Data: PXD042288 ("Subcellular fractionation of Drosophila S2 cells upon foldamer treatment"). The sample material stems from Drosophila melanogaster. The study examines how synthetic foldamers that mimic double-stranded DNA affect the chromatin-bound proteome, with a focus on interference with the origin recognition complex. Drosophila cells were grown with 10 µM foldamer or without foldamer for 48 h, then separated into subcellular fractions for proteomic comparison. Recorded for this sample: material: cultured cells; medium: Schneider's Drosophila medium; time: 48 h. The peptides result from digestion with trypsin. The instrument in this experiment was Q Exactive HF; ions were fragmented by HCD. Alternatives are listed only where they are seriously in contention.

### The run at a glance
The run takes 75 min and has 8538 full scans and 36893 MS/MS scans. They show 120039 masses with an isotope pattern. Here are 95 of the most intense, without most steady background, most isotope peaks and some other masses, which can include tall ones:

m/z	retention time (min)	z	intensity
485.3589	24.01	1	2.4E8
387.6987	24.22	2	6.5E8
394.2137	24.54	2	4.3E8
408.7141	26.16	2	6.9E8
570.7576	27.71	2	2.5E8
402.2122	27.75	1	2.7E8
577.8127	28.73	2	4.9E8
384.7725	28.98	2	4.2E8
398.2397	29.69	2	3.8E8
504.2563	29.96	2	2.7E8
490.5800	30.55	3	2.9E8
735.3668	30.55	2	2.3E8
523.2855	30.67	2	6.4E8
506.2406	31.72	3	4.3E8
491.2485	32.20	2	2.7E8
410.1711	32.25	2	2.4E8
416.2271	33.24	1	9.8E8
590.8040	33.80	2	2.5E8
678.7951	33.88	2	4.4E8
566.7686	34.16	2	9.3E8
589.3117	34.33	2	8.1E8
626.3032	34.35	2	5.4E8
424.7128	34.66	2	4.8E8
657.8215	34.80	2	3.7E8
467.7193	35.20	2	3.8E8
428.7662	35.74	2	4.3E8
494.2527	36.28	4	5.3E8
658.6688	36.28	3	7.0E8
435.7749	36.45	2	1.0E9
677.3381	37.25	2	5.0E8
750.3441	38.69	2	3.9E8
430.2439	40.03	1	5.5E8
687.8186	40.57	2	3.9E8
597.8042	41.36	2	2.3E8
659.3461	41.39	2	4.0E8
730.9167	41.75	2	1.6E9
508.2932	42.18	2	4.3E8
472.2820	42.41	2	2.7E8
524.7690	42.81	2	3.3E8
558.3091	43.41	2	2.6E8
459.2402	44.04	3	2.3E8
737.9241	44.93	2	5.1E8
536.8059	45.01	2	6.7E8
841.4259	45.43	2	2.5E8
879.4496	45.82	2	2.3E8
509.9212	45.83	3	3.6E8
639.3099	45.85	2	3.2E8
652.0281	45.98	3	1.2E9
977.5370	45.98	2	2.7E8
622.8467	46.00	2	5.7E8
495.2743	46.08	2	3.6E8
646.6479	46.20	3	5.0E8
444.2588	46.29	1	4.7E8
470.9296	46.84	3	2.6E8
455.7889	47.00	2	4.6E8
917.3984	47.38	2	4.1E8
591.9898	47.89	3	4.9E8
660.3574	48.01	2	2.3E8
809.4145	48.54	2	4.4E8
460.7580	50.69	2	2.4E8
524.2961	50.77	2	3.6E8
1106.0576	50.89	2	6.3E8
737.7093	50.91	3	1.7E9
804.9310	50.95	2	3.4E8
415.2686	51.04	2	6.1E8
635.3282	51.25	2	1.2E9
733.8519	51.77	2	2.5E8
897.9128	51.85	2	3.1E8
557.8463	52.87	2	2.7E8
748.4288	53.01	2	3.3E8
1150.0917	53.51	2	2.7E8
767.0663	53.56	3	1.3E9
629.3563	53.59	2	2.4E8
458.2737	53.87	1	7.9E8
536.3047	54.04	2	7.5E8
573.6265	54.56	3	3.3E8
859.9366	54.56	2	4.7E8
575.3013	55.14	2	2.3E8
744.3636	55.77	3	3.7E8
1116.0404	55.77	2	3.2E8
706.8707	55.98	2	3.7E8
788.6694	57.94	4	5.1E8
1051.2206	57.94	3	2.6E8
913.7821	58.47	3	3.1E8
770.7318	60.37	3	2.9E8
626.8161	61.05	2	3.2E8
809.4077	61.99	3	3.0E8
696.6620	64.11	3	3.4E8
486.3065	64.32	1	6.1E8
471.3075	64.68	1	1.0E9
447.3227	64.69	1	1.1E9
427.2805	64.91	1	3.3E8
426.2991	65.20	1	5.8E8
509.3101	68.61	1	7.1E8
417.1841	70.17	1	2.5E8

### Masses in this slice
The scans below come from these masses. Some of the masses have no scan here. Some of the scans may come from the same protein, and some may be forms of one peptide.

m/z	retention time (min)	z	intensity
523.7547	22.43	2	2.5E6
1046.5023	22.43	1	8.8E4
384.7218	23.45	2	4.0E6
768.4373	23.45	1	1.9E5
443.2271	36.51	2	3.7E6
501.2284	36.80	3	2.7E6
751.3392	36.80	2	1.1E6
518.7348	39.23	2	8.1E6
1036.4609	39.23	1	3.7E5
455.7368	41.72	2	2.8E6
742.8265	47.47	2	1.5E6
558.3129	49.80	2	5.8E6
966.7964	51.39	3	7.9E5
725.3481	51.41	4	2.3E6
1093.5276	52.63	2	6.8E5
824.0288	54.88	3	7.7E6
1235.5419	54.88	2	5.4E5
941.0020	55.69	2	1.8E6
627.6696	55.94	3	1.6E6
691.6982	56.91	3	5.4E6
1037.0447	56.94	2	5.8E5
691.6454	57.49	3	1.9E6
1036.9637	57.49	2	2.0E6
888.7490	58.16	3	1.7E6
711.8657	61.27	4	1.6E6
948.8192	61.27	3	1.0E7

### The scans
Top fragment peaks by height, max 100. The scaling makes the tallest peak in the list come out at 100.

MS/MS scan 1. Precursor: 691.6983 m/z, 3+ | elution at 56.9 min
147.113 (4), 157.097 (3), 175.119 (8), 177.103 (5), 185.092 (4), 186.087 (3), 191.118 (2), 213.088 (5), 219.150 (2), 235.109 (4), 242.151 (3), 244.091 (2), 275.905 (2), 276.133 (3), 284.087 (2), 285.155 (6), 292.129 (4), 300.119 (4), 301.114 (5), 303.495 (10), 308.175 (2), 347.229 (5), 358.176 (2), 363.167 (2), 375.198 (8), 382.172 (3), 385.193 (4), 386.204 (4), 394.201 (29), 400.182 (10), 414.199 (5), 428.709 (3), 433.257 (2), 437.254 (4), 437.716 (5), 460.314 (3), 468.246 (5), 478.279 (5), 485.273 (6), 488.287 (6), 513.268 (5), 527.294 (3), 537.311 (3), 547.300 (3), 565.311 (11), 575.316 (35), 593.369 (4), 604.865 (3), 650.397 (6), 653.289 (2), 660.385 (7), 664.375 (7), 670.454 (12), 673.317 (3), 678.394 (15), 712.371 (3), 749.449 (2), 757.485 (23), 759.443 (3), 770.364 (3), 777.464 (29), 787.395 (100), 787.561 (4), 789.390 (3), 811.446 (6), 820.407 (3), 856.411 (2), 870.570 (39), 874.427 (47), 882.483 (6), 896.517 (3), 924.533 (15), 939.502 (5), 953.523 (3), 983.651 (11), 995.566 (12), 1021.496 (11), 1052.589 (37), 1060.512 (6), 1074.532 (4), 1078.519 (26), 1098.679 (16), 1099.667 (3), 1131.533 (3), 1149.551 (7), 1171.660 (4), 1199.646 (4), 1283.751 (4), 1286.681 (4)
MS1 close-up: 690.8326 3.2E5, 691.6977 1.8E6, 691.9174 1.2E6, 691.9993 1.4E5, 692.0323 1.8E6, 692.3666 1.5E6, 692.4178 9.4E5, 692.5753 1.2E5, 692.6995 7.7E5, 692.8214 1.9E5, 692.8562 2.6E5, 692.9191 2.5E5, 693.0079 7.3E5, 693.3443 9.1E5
Ion assignments:
175.12: y1
375.20: y3
488.29: y4
575.32: y5
787.40: y7
394.20: y7²⁺
874.43: y8
437.72: y8²⁺
1021.50: y9
1078.52: y10
1149.55: y11
242.15: b3
478.28: b5
565.31: b6
678.39: b7
777.46: b8
924.53: b9
995.57: b10
1052.59: b11
1199.65: b12
1286.68: b13
358.18: y3-NH3
673.32: y6-NH3
770.36: y7-NH3
385.19: y7-H2O²⁺
856.41: y8-H2O
428.71: y8-H2O²⁺
1060.51: y10-H2O
1131.53: y11-H2O
547.30: b6-H2O
660.39: b7-H2O
537.31: a6
650.40: a7
1171.66: a12
157.10: int(SP-CO)
185.09: int(SP)
213.09: int(PD)
235.11: int(FS)
276.13: int(FAG)
292.13: int(GFS)
300.12: int(SPD)
363.17: int(AGFS)
437.25: int(VHSI)
Match: IGAVHSIVFAGFSPDSLAER
How sure: very high, 99%
Source protein: Acetyl-coenzyme A synthetase (AcCoAS, Q9VP61)

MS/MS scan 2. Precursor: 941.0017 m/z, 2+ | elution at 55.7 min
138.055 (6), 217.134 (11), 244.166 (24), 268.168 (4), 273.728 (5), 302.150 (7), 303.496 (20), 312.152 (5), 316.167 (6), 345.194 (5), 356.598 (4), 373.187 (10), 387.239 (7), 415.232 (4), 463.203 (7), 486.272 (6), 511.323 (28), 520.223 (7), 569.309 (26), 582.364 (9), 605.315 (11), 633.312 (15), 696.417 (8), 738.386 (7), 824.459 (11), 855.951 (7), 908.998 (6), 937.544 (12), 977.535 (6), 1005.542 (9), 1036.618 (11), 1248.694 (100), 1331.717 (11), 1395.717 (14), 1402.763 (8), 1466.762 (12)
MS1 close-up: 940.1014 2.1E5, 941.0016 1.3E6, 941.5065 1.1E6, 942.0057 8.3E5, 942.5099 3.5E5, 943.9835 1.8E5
Ion assignments:
244.17: y2
511.32: y5
582.36: y6
696.42: y7
824.46: y8
937.54: y9
1036.62: y10
1248.69: y12
1395.72: y13
1466.76: y14
855.95: y16²⁺
268.17: b3
415.23: b4
486.27: b5
633.31: b6
1402.76: y14-CH4SO
569.31: b6-CH4SO
387.24: a4
605.32: a6
909.00: prec-CH4SO²⁺
302.15: int(GPF)
316.17: int(PFA)
373.19: int(GPFA)
463.20: int(PFAM(ox))
Match: IGPFAM(ox)PDVIQNAPGLPK
How sure: very high, 99%
Source protein: Acetyl-coenzyme A synthetase (AcCoAS, Q9VP61)

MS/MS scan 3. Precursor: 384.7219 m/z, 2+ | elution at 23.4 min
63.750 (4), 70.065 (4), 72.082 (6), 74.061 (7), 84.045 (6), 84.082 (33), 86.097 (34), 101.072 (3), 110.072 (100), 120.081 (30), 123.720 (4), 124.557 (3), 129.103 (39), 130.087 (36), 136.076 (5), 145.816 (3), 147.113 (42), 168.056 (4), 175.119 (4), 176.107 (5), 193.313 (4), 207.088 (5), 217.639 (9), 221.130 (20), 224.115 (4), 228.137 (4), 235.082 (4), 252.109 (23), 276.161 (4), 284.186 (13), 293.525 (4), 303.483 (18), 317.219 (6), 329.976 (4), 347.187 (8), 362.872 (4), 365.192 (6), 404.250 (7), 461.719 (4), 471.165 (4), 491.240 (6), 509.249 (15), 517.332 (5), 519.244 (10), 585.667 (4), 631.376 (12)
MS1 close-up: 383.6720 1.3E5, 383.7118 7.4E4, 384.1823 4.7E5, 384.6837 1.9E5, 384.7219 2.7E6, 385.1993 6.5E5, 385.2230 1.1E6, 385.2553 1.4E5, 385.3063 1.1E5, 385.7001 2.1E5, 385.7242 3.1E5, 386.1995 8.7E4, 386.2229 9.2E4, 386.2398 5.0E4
Ion assignments:
147.11: y1
317.22: y3
404.25: y4
517.33: y5
631.38: y6
252.11: b2
365.19: b3
509.25: b5
129.10: y1-H2O
130.09: y1-NH3
235.08: b2-NH3
347.19: b3-H2O
491.24: b5-H2O
224.12: a2
84.08: K-NH3 immonium
86.10: L/I immonium
110.07: H immonium
Match: HNLSGLK
How sure: very high, 99%
Source protein: Acetyl-coenzyme A synthetase (AcCoAS, Q9VP61)

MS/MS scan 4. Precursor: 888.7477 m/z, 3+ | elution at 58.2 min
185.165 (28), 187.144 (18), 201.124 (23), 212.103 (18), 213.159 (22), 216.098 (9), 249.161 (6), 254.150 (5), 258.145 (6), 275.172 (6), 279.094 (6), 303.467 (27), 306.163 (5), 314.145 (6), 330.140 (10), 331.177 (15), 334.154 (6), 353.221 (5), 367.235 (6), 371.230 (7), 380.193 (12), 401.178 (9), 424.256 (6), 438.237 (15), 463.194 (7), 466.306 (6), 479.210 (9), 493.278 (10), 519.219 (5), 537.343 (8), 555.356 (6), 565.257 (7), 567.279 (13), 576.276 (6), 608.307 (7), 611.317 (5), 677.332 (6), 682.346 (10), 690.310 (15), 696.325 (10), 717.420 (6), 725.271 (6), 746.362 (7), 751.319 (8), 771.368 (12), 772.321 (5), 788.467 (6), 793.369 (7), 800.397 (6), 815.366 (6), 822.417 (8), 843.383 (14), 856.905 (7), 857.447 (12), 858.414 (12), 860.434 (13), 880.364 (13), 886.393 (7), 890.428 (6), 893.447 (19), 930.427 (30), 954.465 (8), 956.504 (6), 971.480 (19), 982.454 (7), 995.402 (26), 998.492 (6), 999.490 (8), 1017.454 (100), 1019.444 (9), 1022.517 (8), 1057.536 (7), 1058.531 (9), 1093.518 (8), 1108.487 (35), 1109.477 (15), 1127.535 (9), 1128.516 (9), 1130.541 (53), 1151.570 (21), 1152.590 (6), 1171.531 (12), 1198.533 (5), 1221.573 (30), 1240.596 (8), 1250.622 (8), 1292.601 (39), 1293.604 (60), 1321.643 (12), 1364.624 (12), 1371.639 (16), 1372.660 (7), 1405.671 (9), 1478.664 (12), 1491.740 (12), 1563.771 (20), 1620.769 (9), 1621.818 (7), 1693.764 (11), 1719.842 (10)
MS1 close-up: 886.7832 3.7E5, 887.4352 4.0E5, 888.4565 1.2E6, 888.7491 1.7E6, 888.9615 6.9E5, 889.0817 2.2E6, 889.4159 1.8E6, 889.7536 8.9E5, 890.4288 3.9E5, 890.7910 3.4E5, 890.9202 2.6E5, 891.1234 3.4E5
Ion assignments:
275.17: y2
438.24: y3
567.28: y4
696.33: y5
843.38: y6
930.43: y7
1017.45: y8
1130.54: y9
1293.60: y10
1364.62: y11
1478.66: y12
1693.76: y14
1093.52: y19²⁺
201.12: b2
479.21: b4
576.28: b5
690.31: b6
858.41: b8
971.48: b9
1058.53: b10
1371.64: b13
258.15: y2-NH3
954.47: b9-NH3
314.15: int(QNA)
330.14: int(SQN)
380.19: int(PNPA)
401.18: int(SQNA)
493.28: int(PNPAI)
611.32: int(PAISQN)
Match: SIYDPNPAISQNAYISSFEEYQK
How sure: high, 90%
Source protein: Acetyl-coenzyme A synthetase (AcCoAS, Q9VP61)

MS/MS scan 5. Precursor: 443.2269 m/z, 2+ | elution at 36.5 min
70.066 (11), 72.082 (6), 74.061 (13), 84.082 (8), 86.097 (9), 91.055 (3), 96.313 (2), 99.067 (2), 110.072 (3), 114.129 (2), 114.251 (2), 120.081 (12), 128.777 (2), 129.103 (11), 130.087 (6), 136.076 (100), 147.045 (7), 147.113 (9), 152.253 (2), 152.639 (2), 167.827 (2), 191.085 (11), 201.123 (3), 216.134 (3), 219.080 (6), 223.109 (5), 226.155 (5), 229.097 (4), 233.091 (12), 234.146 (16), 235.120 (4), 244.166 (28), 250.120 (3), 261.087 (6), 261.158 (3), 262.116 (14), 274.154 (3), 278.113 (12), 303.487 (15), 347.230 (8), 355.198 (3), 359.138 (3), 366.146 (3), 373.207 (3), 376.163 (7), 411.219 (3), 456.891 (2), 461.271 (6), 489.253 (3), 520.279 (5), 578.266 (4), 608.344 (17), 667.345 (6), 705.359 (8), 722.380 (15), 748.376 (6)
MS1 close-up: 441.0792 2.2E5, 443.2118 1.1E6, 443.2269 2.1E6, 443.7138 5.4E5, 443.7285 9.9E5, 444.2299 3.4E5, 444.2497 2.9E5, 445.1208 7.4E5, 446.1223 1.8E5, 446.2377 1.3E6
Ion assignments:
147.11: y1
234.15: y2
347.23: y3
461.27: y4
608.34: y5
722.38: y6
278.11: b2
129.10: y1-H2O
130.09: y1-NH3
216.13: y2-H2O
705.36: y6-NH3
261.09: b2-NH3
250.12: a2
201.12: int(IS)
376.16: int(NFN)
84.08: K-NH3 immonium
86.10: L/I immonium
120.08: F immonium
136.08: Y immonium
Match: YNFNISK
How sure: very high, 99%
Source protein: Acetyl-coenzyme A synthetase (AcCoAS, Q9VP61)

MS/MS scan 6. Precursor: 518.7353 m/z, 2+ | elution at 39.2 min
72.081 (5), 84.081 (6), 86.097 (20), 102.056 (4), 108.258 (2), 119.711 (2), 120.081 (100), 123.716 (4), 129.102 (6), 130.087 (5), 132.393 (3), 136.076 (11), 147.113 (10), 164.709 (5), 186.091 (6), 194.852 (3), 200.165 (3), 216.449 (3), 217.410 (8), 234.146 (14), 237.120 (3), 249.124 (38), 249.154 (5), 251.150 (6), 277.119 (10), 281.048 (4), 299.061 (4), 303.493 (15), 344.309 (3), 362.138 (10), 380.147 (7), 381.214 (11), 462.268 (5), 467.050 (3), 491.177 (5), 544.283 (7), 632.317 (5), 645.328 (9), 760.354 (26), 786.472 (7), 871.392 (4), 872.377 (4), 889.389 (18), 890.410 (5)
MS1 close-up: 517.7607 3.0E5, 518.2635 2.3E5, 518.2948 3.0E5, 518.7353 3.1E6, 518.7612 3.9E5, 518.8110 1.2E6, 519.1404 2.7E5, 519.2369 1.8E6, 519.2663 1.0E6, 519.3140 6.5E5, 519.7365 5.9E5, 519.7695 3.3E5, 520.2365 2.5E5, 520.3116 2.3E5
Ion assignments:
147.11: y1
234.15: y2
381.21: y3
544.28: y4
645.33: y5
760.35: y6
889.39: y7
277.12: b2
129.10: y1-H2O
130.09: y1-NH3
871.39: y7-H2O
872.38: y7-NH3
249.12: a2
362.14: int(DTY-H2O)
380.15: int(DTY)
84.08: K-NH3 immonium
102.06: E immonium
120.08: F immonium
136.08: Y immonium
Match: FEDTYFSK
How sure: very high, 99%
Source protein: Acetyl-coenzyme A synthetase (AcCoAS, Q9VP61)

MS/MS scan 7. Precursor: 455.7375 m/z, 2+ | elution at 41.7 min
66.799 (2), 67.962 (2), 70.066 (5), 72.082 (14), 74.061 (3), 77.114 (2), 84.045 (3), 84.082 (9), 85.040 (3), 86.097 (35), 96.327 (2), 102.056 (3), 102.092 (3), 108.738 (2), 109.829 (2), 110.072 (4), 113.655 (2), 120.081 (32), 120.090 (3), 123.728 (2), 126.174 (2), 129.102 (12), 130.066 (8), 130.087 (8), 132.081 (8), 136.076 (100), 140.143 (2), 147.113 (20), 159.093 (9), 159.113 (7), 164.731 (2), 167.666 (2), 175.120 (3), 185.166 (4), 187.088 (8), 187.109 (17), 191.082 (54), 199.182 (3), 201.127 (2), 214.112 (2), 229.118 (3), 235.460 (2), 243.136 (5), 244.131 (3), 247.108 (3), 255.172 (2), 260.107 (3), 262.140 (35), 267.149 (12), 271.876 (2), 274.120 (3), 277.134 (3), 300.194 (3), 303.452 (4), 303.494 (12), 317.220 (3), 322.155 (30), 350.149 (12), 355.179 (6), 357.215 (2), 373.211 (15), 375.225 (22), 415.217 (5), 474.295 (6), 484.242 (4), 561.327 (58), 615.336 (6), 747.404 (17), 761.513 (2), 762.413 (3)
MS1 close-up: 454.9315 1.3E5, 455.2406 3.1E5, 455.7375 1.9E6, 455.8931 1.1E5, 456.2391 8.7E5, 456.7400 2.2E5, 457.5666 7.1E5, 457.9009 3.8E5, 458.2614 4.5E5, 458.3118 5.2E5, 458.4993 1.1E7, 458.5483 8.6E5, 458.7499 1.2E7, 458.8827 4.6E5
Ion assignments:
147.11: y1
262.14: y2
375.23: y3
474.30: y4
561.33: y5
747.40: y6
350.15: b2
129.10: y1-H2O
130.09: y1-NH3
244.13: y2-H2O
357.22: y3-H2O
322.16: a2
159.11: int(SV-CO)
187.11: int(SV)
229.12: int(ID)
274.12: int(WS)
300.19: int(SVI)
415.22: int(SVID)
72.08: V immonium
84.08: K-NH3 immonium
86.10: L/I immonium
136.08: Y immonium
159.09: W immonium
Match: YWSVIDK
How sure: very high, 99%
Source protein: Acetyl-coenzyme A synthetase (AcCoAS, Q9VP61)

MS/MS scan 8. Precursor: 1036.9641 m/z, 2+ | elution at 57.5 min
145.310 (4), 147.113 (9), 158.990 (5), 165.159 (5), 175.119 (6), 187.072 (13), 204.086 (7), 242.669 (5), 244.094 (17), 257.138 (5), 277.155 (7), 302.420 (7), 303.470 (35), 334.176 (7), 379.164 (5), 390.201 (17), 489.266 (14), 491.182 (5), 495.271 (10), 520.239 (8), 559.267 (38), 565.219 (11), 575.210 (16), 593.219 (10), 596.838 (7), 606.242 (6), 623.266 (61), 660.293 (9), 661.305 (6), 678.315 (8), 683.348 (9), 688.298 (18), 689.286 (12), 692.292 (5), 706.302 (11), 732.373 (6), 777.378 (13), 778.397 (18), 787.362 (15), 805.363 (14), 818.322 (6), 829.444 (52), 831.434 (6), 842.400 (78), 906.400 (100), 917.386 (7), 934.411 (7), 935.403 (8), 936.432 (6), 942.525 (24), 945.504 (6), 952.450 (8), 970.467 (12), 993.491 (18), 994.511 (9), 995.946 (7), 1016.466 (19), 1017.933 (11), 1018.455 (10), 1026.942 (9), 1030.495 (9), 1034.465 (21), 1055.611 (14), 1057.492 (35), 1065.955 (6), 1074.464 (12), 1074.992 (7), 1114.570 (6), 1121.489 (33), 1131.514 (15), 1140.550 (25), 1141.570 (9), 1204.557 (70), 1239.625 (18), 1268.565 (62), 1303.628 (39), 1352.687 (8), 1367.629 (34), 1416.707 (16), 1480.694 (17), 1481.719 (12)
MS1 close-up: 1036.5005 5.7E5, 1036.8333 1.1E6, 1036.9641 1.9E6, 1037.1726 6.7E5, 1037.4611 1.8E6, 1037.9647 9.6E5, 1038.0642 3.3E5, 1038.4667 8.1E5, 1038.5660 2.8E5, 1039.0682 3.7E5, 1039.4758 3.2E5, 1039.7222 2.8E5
Ion assignments:
175.12: y1
623.27: y5
906.40: y7
1034.47: y8
1121.49: y9
1268.57: y10
1367.63: y11
1480.69: y12
187.07: b2
244.09: b3
593.22: b6
706.30: b7
805.36: b8
952.45: b9
559.27: y5-CH4SO
606.24: y5-NH3
1057.49: y9-CH4SO
1204.56: y10-CH4SO
1303.63: y11-CH4SO
1416.71: y12-CH4SO
842.40: y14-NH3²⁺
935.40: y16-NH3²⁺
575.21: b6-H2O
688.30: b7-H2O
787.36: b8-H2O
678.32: a7
777.38: a8
277.16: int(YL)
334.18: int(GYL)
Match: GEGEGYLVFSQPWPGM(ox)M(ox)R
How sure: very high, 98%
Source protein: Acetyl-coenzyme A synthetase (AcCoAS, Q9VP61)

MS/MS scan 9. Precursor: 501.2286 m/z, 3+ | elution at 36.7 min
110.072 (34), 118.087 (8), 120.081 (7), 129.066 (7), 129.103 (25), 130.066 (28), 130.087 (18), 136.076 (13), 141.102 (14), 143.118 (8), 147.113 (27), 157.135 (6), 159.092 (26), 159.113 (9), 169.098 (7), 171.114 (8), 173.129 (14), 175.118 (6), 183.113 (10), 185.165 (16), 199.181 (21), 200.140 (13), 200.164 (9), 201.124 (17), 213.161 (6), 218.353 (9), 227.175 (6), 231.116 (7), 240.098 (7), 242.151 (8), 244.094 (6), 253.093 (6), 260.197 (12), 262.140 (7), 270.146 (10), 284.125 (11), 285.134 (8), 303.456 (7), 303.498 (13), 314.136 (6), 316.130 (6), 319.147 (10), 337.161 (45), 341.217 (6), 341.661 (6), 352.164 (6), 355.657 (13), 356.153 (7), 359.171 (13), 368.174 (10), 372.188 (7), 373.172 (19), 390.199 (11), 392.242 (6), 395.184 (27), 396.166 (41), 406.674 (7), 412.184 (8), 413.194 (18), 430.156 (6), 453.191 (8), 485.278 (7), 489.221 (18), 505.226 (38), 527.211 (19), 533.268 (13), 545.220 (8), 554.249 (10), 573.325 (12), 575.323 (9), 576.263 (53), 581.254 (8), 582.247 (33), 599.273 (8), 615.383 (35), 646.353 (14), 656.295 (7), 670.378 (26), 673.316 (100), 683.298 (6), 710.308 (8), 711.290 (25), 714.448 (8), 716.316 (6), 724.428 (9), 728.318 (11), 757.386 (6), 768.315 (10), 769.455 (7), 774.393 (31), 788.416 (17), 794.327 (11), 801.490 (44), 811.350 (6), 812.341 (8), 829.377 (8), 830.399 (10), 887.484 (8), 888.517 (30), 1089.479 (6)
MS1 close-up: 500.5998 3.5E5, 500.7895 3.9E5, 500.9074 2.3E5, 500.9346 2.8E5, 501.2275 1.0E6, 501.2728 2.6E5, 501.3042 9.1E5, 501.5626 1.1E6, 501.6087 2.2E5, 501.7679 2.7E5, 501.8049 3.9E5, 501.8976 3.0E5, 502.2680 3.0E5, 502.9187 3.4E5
Ion assignments:
147.11: y1
262.14: y2
390.20: y3
505.23: y4
576.26: y5
673.32: y6
337.16: y6²⁺
1089.48: y9
413.19: b3
599.27: b4
728.32: b5
129.10: y1-H2O
130.09: y1-NH3
372.19: y3-H2O
373.17: y3-NH3
656.30: y6-NH3
395.18: b3-H2O
396.17: b3-NH3
582.25: b4-NH3
710.31: b5-H2O
711.29: b5-NH3
355.66: b5-H2O²⁺
811.35: b6-H2O
812.34: b6-NH3
406.67: b6-NH3²⁺
141.10: int(PA-CO)
169.10: int(PA)
244.09: int(DQ)
270.15: int(TPA)
284.13: int(PAD)
285.13: int(FH)
316.13: int(WE)
412.18: int(PADQ)
430.16: int(ADQD)
453.19: int(HWE)
527.21: int(PADQD)
110.07: H immonium
120.08: F immonium
159.09: W immonium
Match: QFHWETPADQDK
How sure: very high, 99%
Source protein: Acetyl-coenzyme A synthetase (AcCoAS, Q9VP61)

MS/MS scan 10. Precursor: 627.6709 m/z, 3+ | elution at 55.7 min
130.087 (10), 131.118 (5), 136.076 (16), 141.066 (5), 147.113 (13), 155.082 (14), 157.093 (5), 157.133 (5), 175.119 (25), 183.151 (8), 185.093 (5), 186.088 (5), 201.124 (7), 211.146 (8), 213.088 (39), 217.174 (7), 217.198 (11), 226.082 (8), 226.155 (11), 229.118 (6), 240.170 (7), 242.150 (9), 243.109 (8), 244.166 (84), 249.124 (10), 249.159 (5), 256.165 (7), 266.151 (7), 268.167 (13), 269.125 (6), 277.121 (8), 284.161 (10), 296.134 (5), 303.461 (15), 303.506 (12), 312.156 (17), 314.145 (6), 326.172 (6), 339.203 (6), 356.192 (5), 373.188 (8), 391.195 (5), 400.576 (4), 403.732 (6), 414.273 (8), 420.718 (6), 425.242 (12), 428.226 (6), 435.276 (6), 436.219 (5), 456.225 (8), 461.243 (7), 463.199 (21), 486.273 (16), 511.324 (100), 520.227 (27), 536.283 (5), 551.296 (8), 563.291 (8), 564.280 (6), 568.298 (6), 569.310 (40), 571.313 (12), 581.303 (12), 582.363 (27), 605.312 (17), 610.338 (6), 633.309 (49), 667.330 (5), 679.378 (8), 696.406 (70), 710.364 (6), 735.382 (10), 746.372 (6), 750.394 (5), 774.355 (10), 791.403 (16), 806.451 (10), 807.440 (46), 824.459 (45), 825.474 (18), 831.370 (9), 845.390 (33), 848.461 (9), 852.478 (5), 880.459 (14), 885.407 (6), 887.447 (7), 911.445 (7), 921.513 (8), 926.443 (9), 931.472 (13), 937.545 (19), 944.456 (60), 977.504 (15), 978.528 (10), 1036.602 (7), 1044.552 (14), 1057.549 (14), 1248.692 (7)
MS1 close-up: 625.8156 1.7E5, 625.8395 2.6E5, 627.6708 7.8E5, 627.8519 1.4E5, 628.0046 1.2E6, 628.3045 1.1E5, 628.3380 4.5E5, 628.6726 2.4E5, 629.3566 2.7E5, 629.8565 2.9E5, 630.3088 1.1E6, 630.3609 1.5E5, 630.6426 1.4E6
The same neutral mass as scan 2, in a different charge state and at about the same time. Shared peaks include that scan's b6, y2, y5, y6, y7, y8, y9 and y12.
Ion assignments:
147.11: y1
244.17: y2
414.27: y4
511.32: y5
256.17: y5²⁺
582.36: y6
696.41: y7
824.46: y8
937.55: y9
1248.69: y12
268.17: b3
486.27: b5
633.31: b6
845.39: b8
944.46: b9
1057.55: b10
130.09: y1-NH3
226.16: y2-H2O
679.38: y7-NH3
807.44: y8-NH3
569.31: b6-CH4SO
880.46: b9-CH4SO
926.44: b9-H2O
240.17: a3
605.31: a6
155.08: int(GP)
183.15: int(LP-CO)
185.09: int(PD-CO)
186.09: int(NA)
211.15: int(LP)
213.09: int(PD)
242.15: int(IQ)
243.11: int(QN)
312.16: int(PDV)
314.15: int(QNA)
339.20: int(APGL)
356.19: int(IQN)
373.19: int(GPFA)
425.24: int(PDVI)
463.20: int(PFAM(ox))
Match: IGPFAM(ox)PDVIQNAPGLPK
How sure: very high, 99%
Source protein: Acetyl-coenzyme A synthetase (AcCoAS, Q9VP61)

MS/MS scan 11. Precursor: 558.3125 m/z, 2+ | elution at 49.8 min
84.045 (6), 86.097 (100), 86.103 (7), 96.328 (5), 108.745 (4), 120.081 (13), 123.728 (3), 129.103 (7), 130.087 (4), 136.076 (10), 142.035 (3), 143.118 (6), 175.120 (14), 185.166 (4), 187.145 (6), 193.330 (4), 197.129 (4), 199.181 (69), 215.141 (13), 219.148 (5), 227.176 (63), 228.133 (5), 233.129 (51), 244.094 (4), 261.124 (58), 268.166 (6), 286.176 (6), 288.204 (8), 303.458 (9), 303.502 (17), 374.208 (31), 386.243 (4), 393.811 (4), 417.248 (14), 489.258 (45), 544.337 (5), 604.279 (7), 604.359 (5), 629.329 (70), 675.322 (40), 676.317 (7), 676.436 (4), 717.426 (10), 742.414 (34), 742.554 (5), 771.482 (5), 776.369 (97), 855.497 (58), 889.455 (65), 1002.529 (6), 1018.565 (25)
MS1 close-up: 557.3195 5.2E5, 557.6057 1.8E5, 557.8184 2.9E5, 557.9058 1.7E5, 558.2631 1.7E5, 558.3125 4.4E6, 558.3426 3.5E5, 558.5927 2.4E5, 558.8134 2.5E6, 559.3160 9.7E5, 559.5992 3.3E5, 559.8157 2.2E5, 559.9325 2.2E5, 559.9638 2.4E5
Ion assignments:
175.12: y1
489.26: y4
604.28: y5
675.32: y6
776.37: y7
889.46: y8
1002.53: y9
227.18: b2
199.18: a2
187.15: int(IT-CO)
197.13: int(IT-H2O)
215.14: int(IT)
244.09: int(ADG)
268.17: int(ITA-H2O)
286.18: int(ITA)
86.10: L/I immonium
Match: LLITADGAWR
How sure: very high, 98%
Source protein: Acetyl-coenzyme A synthetase (AcCoAS, Q9VP61)
Another precursor seems to contribute: PYILPDELR (2+), giving b2 261.12, y2 288.20, b3 374.21, y3 417.25, y5 629.33, y6 742.41, y7 855.50, y8 1018.57

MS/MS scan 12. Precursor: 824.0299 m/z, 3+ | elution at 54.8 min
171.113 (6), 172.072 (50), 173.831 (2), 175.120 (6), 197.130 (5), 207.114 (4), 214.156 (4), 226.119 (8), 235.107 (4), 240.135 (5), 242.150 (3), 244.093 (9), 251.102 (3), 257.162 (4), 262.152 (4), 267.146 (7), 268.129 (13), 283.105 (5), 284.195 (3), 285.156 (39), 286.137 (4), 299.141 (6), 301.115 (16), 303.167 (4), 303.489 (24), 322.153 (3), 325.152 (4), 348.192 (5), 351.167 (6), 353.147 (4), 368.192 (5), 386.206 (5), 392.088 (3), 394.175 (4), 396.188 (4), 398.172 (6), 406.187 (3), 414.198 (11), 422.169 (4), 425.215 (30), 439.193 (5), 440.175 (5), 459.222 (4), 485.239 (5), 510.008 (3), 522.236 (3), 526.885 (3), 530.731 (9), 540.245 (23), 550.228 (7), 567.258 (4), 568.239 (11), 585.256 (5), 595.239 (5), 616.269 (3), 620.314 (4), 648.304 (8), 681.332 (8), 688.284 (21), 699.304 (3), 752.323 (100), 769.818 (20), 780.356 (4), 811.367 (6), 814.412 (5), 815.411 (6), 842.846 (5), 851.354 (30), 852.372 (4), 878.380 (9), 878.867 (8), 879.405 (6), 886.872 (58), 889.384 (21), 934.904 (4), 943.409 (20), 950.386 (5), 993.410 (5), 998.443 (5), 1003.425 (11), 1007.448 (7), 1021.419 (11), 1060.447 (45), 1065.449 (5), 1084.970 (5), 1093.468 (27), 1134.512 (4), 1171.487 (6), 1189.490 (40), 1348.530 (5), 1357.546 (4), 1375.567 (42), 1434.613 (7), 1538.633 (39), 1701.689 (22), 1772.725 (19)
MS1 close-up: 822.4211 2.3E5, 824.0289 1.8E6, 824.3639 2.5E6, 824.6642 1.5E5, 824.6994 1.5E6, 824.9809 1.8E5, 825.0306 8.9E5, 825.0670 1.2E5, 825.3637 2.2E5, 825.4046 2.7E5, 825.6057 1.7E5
Ion assignments:
175.12: y1
262.15: y2
425.22: y3
540.25: y4
752.32: y6
889.38: y7
1003.43: y8
1060.45: y9
530.73: y9²⁺
1189.49: y10
1375.57: y11
688.28: y11²⁺
1538.63: y12
769.82: y12²⁺
1701.69: y13
851.35: y13²⁺
1772.73: y14
886.87: y14²⁺
943.41: y15²⁺
1007.45: y16²⁺
1093.47: y18²⁺
172.07: b2
285.16: b3
585.26: b6
522.24: y4-H2O
1171.49: y10-H2O
1357.55: y11-H2O
842.85: y13-NH3²⁺
934.90: y15-NH3²⁺
998.44: y16-H2O²⁺
267.15: b3-H2O
268.13: b3-NH3
325.15: b4-NH3
439.19: b5-H2O
440.18: b5-NH3
567.26: b6-H2O
568.24: b6-NH3
257.16: a3
171.11: int(GL)
207.11: int(AY-CO)
214.16: int(QI-CO)
235.11: int(AY)
242.15: int(QI)
244.09: int(DQ)
251.10: int(YS)
301.12: int(GDQ)
348.19: int(IAY)
398.17: int(AYY)
406.19: int(GNHP)
414.20: int(LGDQ)
Match: NGLGDQIAYYWEGNHPDDYSR
How sure: very high, 99%
Source protein: Acetyl-coenzyme A synthetase (AcCoAS, Q9VP61)

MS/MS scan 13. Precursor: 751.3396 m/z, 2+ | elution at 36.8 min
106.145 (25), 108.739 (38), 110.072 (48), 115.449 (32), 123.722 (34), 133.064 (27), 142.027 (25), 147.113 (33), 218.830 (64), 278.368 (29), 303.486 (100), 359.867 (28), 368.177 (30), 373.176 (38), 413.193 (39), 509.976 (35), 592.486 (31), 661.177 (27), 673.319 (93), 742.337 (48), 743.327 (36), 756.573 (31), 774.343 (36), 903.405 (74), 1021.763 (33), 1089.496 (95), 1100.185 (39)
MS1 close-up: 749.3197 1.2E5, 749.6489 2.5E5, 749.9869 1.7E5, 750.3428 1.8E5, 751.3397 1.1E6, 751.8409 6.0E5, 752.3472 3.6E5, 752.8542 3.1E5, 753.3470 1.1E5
Same neutral mass as scan 9, in a different charge state and at about the same time. The peaks in common include scan 9's b3, y1, y6 and y9.
Ion assignments:
147.11: y1
673.32: y6
903.41: y8
1089.50: y9
413.19: b3
373.18: y3-NH3
742.34: prec-H2O²⁺
110.07: H immonium
Match: QFHWETPADQDK
How sure: high, 90%
Source protein: Acetyl-coenzyme A synthetase (AcCoAS, Q9VP61)

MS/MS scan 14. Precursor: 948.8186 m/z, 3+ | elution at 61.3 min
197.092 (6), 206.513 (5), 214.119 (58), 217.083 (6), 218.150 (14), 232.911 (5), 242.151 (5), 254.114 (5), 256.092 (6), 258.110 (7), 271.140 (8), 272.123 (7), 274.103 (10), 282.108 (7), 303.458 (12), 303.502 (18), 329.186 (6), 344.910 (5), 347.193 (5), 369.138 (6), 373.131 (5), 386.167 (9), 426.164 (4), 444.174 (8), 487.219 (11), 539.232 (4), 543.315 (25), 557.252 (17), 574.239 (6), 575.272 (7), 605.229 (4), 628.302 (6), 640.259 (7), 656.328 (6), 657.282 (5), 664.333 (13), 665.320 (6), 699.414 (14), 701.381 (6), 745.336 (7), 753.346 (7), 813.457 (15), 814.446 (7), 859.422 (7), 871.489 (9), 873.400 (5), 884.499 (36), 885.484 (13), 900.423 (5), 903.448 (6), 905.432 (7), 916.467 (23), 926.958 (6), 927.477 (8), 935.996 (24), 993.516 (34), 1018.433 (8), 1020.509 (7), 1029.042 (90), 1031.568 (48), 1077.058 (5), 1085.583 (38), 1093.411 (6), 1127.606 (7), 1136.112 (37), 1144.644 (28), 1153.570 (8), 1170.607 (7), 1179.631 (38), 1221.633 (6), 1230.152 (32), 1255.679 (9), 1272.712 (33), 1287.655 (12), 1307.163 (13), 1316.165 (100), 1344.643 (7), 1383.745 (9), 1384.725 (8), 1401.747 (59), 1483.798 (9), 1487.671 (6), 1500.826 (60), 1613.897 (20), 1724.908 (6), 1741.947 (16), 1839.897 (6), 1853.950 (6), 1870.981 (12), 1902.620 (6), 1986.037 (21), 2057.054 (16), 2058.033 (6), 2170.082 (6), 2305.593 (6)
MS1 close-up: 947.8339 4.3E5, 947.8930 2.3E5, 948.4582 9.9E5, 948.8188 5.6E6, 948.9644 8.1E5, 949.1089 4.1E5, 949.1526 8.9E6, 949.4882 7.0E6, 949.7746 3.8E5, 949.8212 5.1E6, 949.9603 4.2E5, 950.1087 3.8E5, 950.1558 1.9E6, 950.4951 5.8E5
Ion assignments:
218.15: y2
347.19: y3
543.32: y5
699.41: y6
813.46: y7
884.50: y8
1031.57: y9
1144.64: y10
1272.71: y11
1401.75: y12
701.38: y12²⁺
1500.83: y13
1613.90: y14
1741.95: y15
871.49: y15²⁺
1870.98: y16
936.00: y16²⁺
1986.04: y17
993.52: y17²⁺
2057.05: y18
1029.04: y18²⁺
1085.58: y19²⁺
1136.11: y20²⁺
1179.63: y21²⁺
1230.15: y22²⁺
1287.66: y23²⁺
1316.17: y24²⁺
214.12: b2
271.14: b3
386.17: b4
487.22: b5
574.24: b6
859.42: b9
1344.64: b13
329.19: y3-H2O
1127.61: y10-NH3
1255.68: y11-NH3
1383.75: y12-H2O
1384.73: y12-NH3
1483.80: y13-NH3
1724.91: y15-NH3
1853.95: y16-NH3
927.48: y16-NH3²⁺
1020.51: y18-NH3²⁺
1077.06: y19-NH3²⁺
1170.61: y21-H2O²⁺
1221.63: y22-NH3²⁺
1307.16: y24-H2O²⁺
197.09: b2-NH3
254.11: b3-NH3
369.14: b4-NH3
657.28: b7-H2O
217.08: int(DT)
242.15: int(QI)
256.09: int(GDT-H2O)
258.11: int(EQ)
272.12: int(VGD)
274.10: int(GDT)
444.17: int(ADEQ)
Match: NVGDTSTLADEQIVEQLFANRPVEAK
How sure: very high, 99%
Source protein: Acetyl-coenzyme A synthetase (AcCoAS, Q9VP61)

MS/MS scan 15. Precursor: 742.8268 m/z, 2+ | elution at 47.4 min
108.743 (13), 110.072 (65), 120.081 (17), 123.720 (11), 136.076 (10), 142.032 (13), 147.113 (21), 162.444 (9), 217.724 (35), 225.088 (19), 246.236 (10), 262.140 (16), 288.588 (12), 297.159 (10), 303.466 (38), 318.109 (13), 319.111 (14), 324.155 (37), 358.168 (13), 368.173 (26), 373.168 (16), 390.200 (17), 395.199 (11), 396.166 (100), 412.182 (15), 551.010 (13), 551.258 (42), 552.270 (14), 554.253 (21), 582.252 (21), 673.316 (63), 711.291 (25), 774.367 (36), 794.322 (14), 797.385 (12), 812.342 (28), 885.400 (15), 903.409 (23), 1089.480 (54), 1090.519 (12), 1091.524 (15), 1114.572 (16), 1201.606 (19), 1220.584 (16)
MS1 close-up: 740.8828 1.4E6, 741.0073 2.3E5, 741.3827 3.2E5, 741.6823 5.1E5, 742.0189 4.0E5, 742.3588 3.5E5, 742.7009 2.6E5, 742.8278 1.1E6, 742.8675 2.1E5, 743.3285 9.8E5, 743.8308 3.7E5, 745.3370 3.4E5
Relative to scan 9, this peptide measures about 17.02 Da lighter. Shared peaks include scan 9's y1, y2, y3, y6 and y9. Shifted by that mass: scan 9's b3 to 396.17, b4 to 582.25, b5 to 711.29.
Ion assignments:
147.11: y1
262.14: y2
390.20: y3
673.32: y6
774.37: y7
903.41: y8
1089.48: y9
396.17: b3
582.25: b4
711.29: b5
812.34: b6
373.17: y3-NH3
885.40: y8-H2O
794.32: b6-H2O
368.17: a3
554.25: a4
412.18: int(PADQ)
110.07: H immonium
120.08: F immonium
Match: (pyro)-QFHWETPADQDK
How sure: very high, 99%
Source protein: Acetyl-coenzyme A synthetase (AcCoAS, Q9VP61)

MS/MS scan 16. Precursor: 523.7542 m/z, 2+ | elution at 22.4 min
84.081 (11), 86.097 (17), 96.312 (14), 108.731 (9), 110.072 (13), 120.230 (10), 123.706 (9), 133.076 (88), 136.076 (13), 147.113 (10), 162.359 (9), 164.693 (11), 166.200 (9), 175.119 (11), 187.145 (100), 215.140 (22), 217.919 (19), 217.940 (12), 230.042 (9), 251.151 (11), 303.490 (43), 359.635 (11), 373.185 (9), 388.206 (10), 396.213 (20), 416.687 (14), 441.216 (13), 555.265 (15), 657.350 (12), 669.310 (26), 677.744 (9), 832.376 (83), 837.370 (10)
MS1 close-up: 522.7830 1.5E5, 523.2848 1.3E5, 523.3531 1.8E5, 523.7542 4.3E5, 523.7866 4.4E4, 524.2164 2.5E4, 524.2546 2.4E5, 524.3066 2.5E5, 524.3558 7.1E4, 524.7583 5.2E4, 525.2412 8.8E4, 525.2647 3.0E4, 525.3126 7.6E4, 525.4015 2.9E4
Ion assignments:
175.12: y1
441.22: y3
555.27: y4
669.31: y5
832.38: y6
416.69: y6²⁺
215.14: b2
187.15: a2
86.10: L/I immonium
110.07: H immonium
136.08: Y immonium
Match: TLYNNHER
How sure: very high, 99%
Source protein: Acetyl-coenzyme A synthetase (AcCoAS, Q9VP61)

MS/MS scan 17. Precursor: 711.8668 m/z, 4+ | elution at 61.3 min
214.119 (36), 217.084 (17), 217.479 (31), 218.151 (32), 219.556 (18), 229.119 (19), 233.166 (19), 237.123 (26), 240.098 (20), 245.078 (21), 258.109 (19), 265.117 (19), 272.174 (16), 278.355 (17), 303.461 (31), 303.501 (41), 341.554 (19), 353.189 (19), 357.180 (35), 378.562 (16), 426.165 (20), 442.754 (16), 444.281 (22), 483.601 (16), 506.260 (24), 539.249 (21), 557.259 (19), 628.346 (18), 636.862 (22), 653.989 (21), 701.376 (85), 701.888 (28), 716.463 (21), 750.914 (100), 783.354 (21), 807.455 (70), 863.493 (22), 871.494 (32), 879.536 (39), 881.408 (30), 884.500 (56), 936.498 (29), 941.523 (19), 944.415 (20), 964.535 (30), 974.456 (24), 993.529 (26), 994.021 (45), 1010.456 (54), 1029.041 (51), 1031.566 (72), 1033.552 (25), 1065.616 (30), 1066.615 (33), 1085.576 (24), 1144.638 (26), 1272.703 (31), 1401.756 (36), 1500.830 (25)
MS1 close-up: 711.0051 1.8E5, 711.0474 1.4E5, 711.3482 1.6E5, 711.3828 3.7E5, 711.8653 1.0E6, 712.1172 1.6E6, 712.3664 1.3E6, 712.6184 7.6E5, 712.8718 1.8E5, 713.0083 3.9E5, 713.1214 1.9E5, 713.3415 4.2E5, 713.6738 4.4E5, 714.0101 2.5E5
Same neutral mass as scan 14, in a different charge state and at about the same time. The peaks in common include scan 14's y11, y12, y12²⁺, y13, y15²⁺, y17²⁺, y18²⁺ and y19²⁺.
Ion assignments:
218.15: y2
884.50: y8
442.75: y8²⁺
1031.57: y9
1144.64: y10
1272.70: y11
636.86: y11²⁺
1401.76: y12
701.38: y12²⁺
1500.83: y13
750.91: y13²⁺
807.46: y14²⁺
871.49: y15²⁺
993.53: y17²⁺
1029.04: y18²⁺
1085.58: y19²⁺
214.12: b2
974.46: b10
628.35: y11-NH3²⁺
217.08: int(DT)
229.12: int(VE)
240.10: int(EQ-H2O)
245.08: int(DE)
258.11: int(EQ)
357.18: int(VEQ)
Match: NVGDTSTLADEQIVEQLFANRPVEAK
How sure: very high, 99%
Source protein: Acetyl-coenzyme A synthetase (AcCoAS, Q9VP61)

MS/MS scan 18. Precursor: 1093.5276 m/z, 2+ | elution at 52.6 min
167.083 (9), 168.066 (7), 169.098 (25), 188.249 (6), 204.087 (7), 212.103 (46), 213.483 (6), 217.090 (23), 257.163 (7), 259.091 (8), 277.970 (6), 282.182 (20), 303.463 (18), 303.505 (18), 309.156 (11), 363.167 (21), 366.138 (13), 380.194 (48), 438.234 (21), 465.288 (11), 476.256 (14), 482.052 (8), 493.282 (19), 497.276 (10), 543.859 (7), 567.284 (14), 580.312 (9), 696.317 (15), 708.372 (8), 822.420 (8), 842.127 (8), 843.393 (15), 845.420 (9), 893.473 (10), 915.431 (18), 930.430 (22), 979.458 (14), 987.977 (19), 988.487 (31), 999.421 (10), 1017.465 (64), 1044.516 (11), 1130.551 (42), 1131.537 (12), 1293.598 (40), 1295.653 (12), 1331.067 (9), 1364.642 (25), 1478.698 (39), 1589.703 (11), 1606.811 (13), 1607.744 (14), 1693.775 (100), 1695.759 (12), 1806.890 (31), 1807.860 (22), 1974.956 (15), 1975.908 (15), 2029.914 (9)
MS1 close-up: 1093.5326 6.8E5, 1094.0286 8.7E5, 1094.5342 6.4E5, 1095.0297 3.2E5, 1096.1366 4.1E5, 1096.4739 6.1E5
Compared with scan 4, the neutral mass is about 478.18 Da lighter. Shared peaks include that scan's y5, y6, y7, y8, y9, y10, y11 and y14.
Ion assignments:
438.23: y3
567.28: y4
696.32: y5
843.39: y6
930.43: y7
1017.47: y8
1130.55: y9
1293.60: y10
1364.64: y11
1478.70: y12
1693.78: y14
1806.89: y15
1974.96: y17
987.98: y17²⁺
212.10: b2
309.16: b3
380.19: b4
493.28: b5
580.31: b6
708.37: b7
822.42: b8
257.16: y2-H2O
1589.70: y13-NH3
979.46: y17-NH3²⁺
363.17: b4-NH3
476.26: b5-NH3
169.10: int(PA)
282.18: int(PAI)
497.28: int(PAISQ)
988.49: y17²⁺ M+1
Match: PNPAISQNAYISSFEEYQK
How sure: high, 95%
Source protein: Acetyl-coenzyme A synthetase (AcCoAS, Q9VP61)

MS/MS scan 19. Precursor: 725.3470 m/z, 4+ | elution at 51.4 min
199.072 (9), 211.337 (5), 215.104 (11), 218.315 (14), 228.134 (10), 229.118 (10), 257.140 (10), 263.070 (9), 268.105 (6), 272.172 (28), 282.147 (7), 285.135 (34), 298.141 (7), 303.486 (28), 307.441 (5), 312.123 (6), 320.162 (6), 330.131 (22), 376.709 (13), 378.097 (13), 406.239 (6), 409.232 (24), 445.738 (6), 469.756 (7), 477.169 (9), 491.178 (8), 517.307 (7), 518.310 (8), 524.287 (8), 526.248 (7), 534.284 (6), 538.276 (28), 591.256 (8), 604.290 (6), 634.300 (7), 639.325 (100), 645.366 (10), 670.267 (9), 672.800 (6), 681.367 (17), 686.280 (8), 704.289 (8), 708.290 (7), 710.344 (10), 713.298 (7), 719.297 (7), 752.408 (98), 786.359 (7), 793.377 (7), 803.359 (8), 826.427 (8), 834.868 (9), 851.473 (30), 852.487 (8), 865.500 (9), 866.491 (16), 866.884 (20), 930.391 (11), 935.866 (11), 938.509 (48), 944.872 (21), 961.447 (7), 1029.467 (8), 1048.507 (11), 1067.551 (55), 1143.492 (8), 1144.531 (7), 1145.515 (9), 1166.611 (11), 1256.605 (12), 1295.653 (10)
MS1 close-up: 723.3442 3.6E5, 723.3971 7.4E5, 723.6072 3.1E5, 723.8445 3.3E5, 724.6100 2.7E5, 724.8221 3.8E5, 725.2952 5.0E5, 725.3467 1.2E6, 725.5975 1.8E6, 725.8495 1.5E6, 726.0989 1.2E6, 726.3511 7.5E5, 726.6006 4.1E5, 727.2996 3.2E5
Ion assignments:
272.17: y2
409.23: y3
538.28: y4
639.33: y5
320.16: y5²⁺
752.41: y6
376.71: y6²⁺
851.47: y7
938.51: y8
469.76: y8²⁺
1067.55: y9
534.28: y9²⁺
1166.61: y10
1295.65: y11
1048.51: y19²⁺
215.10: b2
330.13: b3
477.17: b4
704.29: b6
803.36: b7
672.80: b12²⁺
866.88: b16²⁺
312.12: b3-H2O
526.25: b5-CH4SO
686.28: b6-H2O
930.39: b9-NH3
228.13: int(LN)
229.12: int(EV)
263.07: int(DM(ox))
378.10: int(DDM(ox))
Match: VDDM(ox)LNVSGHLM(ox)STAEVESVLTEHPR
How sure: very high, 99%
Source protein: Acetyl-coenzyme A synthetase (AcCoAS, Q9VP61)

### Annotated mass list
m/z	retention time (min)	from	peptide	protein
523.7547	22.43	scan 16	TLYNNHER	AcCoAS
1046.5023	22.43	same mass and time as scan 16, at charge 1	TLYNNHER	AcCoAS
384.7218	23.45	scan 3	HNLSGLK	AcCoAS
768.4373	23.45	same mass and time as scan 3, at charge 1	HNLSGLK	AcCoAS
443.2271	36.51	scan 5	YNFNISK	AcCoAS
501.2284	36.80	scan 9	QFHWETPADQDK	AcCoAS
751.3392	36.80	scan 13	QFHWETPADQDK	AcCoAS
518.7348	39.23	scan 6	FEDTYFSK	AcCoAS
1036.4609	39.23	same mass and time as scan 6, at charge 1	FEDTYFSK	AcCoAS
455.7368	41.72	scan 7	YWSVIDK	AcCoAS
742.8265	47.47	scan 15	(pyro)-QFHWETPADQDK	AcCoAS
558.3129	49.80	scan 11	LLITADGAWR	AcCoAS
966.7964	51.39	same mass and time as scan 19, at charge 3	VDDM(ox)LNVSGHLM(ox)STAEVESVLTEHPR	AcCoAS
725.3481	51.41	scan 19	VDDM(ox)LNVSGHLM(ox)STAEVESVLTEHPR	AcCoAS
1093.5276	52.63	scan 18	PNPAISQNAYISSFEEYQK	AcCoAS
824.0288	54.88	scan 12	NGLGDQIAYYWEGNHPDDYSR	AcCoAS
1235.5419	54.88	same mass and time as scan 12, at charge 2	NGLGDQIAYYWEGNHPDDYSR	AcCoAS
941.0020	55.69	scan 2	IGPFAM(ox)PDVIQNAPGLPK	AcCoAS
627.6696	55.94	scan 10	IGPFAM(ox)PDVIQNAPGLPK	AcCoAS
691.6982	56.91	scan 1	IGAVHSIVFAGFSPDSLAER	AcCoAS
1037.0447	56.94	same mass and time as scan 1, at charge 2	IGAVHSIVFAGFSPDSLAER	AcCoAS
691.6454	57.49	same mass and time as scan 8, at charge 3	GEGEGYLVFSQPWPGM(ox)M(ox)R	AcCoAS
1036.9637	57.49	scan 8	GEGEGYLVFSQPWPGM(ox)M(ox)R	AcCoAS
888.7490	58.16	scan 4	SIYDPNPAISQNAYISSFEEYQK	AcCoAS
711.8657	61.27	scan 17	NVGDTSTLADEQIVEQLFANRPVEAK	AcCoAS
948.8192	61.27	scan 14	NVGDTSTLADEQIVEQLFANRPVEAK	AcCoAS

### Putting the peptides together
- Scans 1, 2, 3, 4, 5, 6, 7, 8, 9, 10, 11, 12, 13, 14, 15, 16, 17, 18 and 19: 15 peptides of Acetyl-coenzyme A synthetase (AcCoAS, Q9VP61). These scans cover residues 6-28, 47-58, 62-68, 94-114, 163-182, 190-199, 363-369, 396-402, 479-512, 537-562, 608-625 and 645-670 of its 670 residues.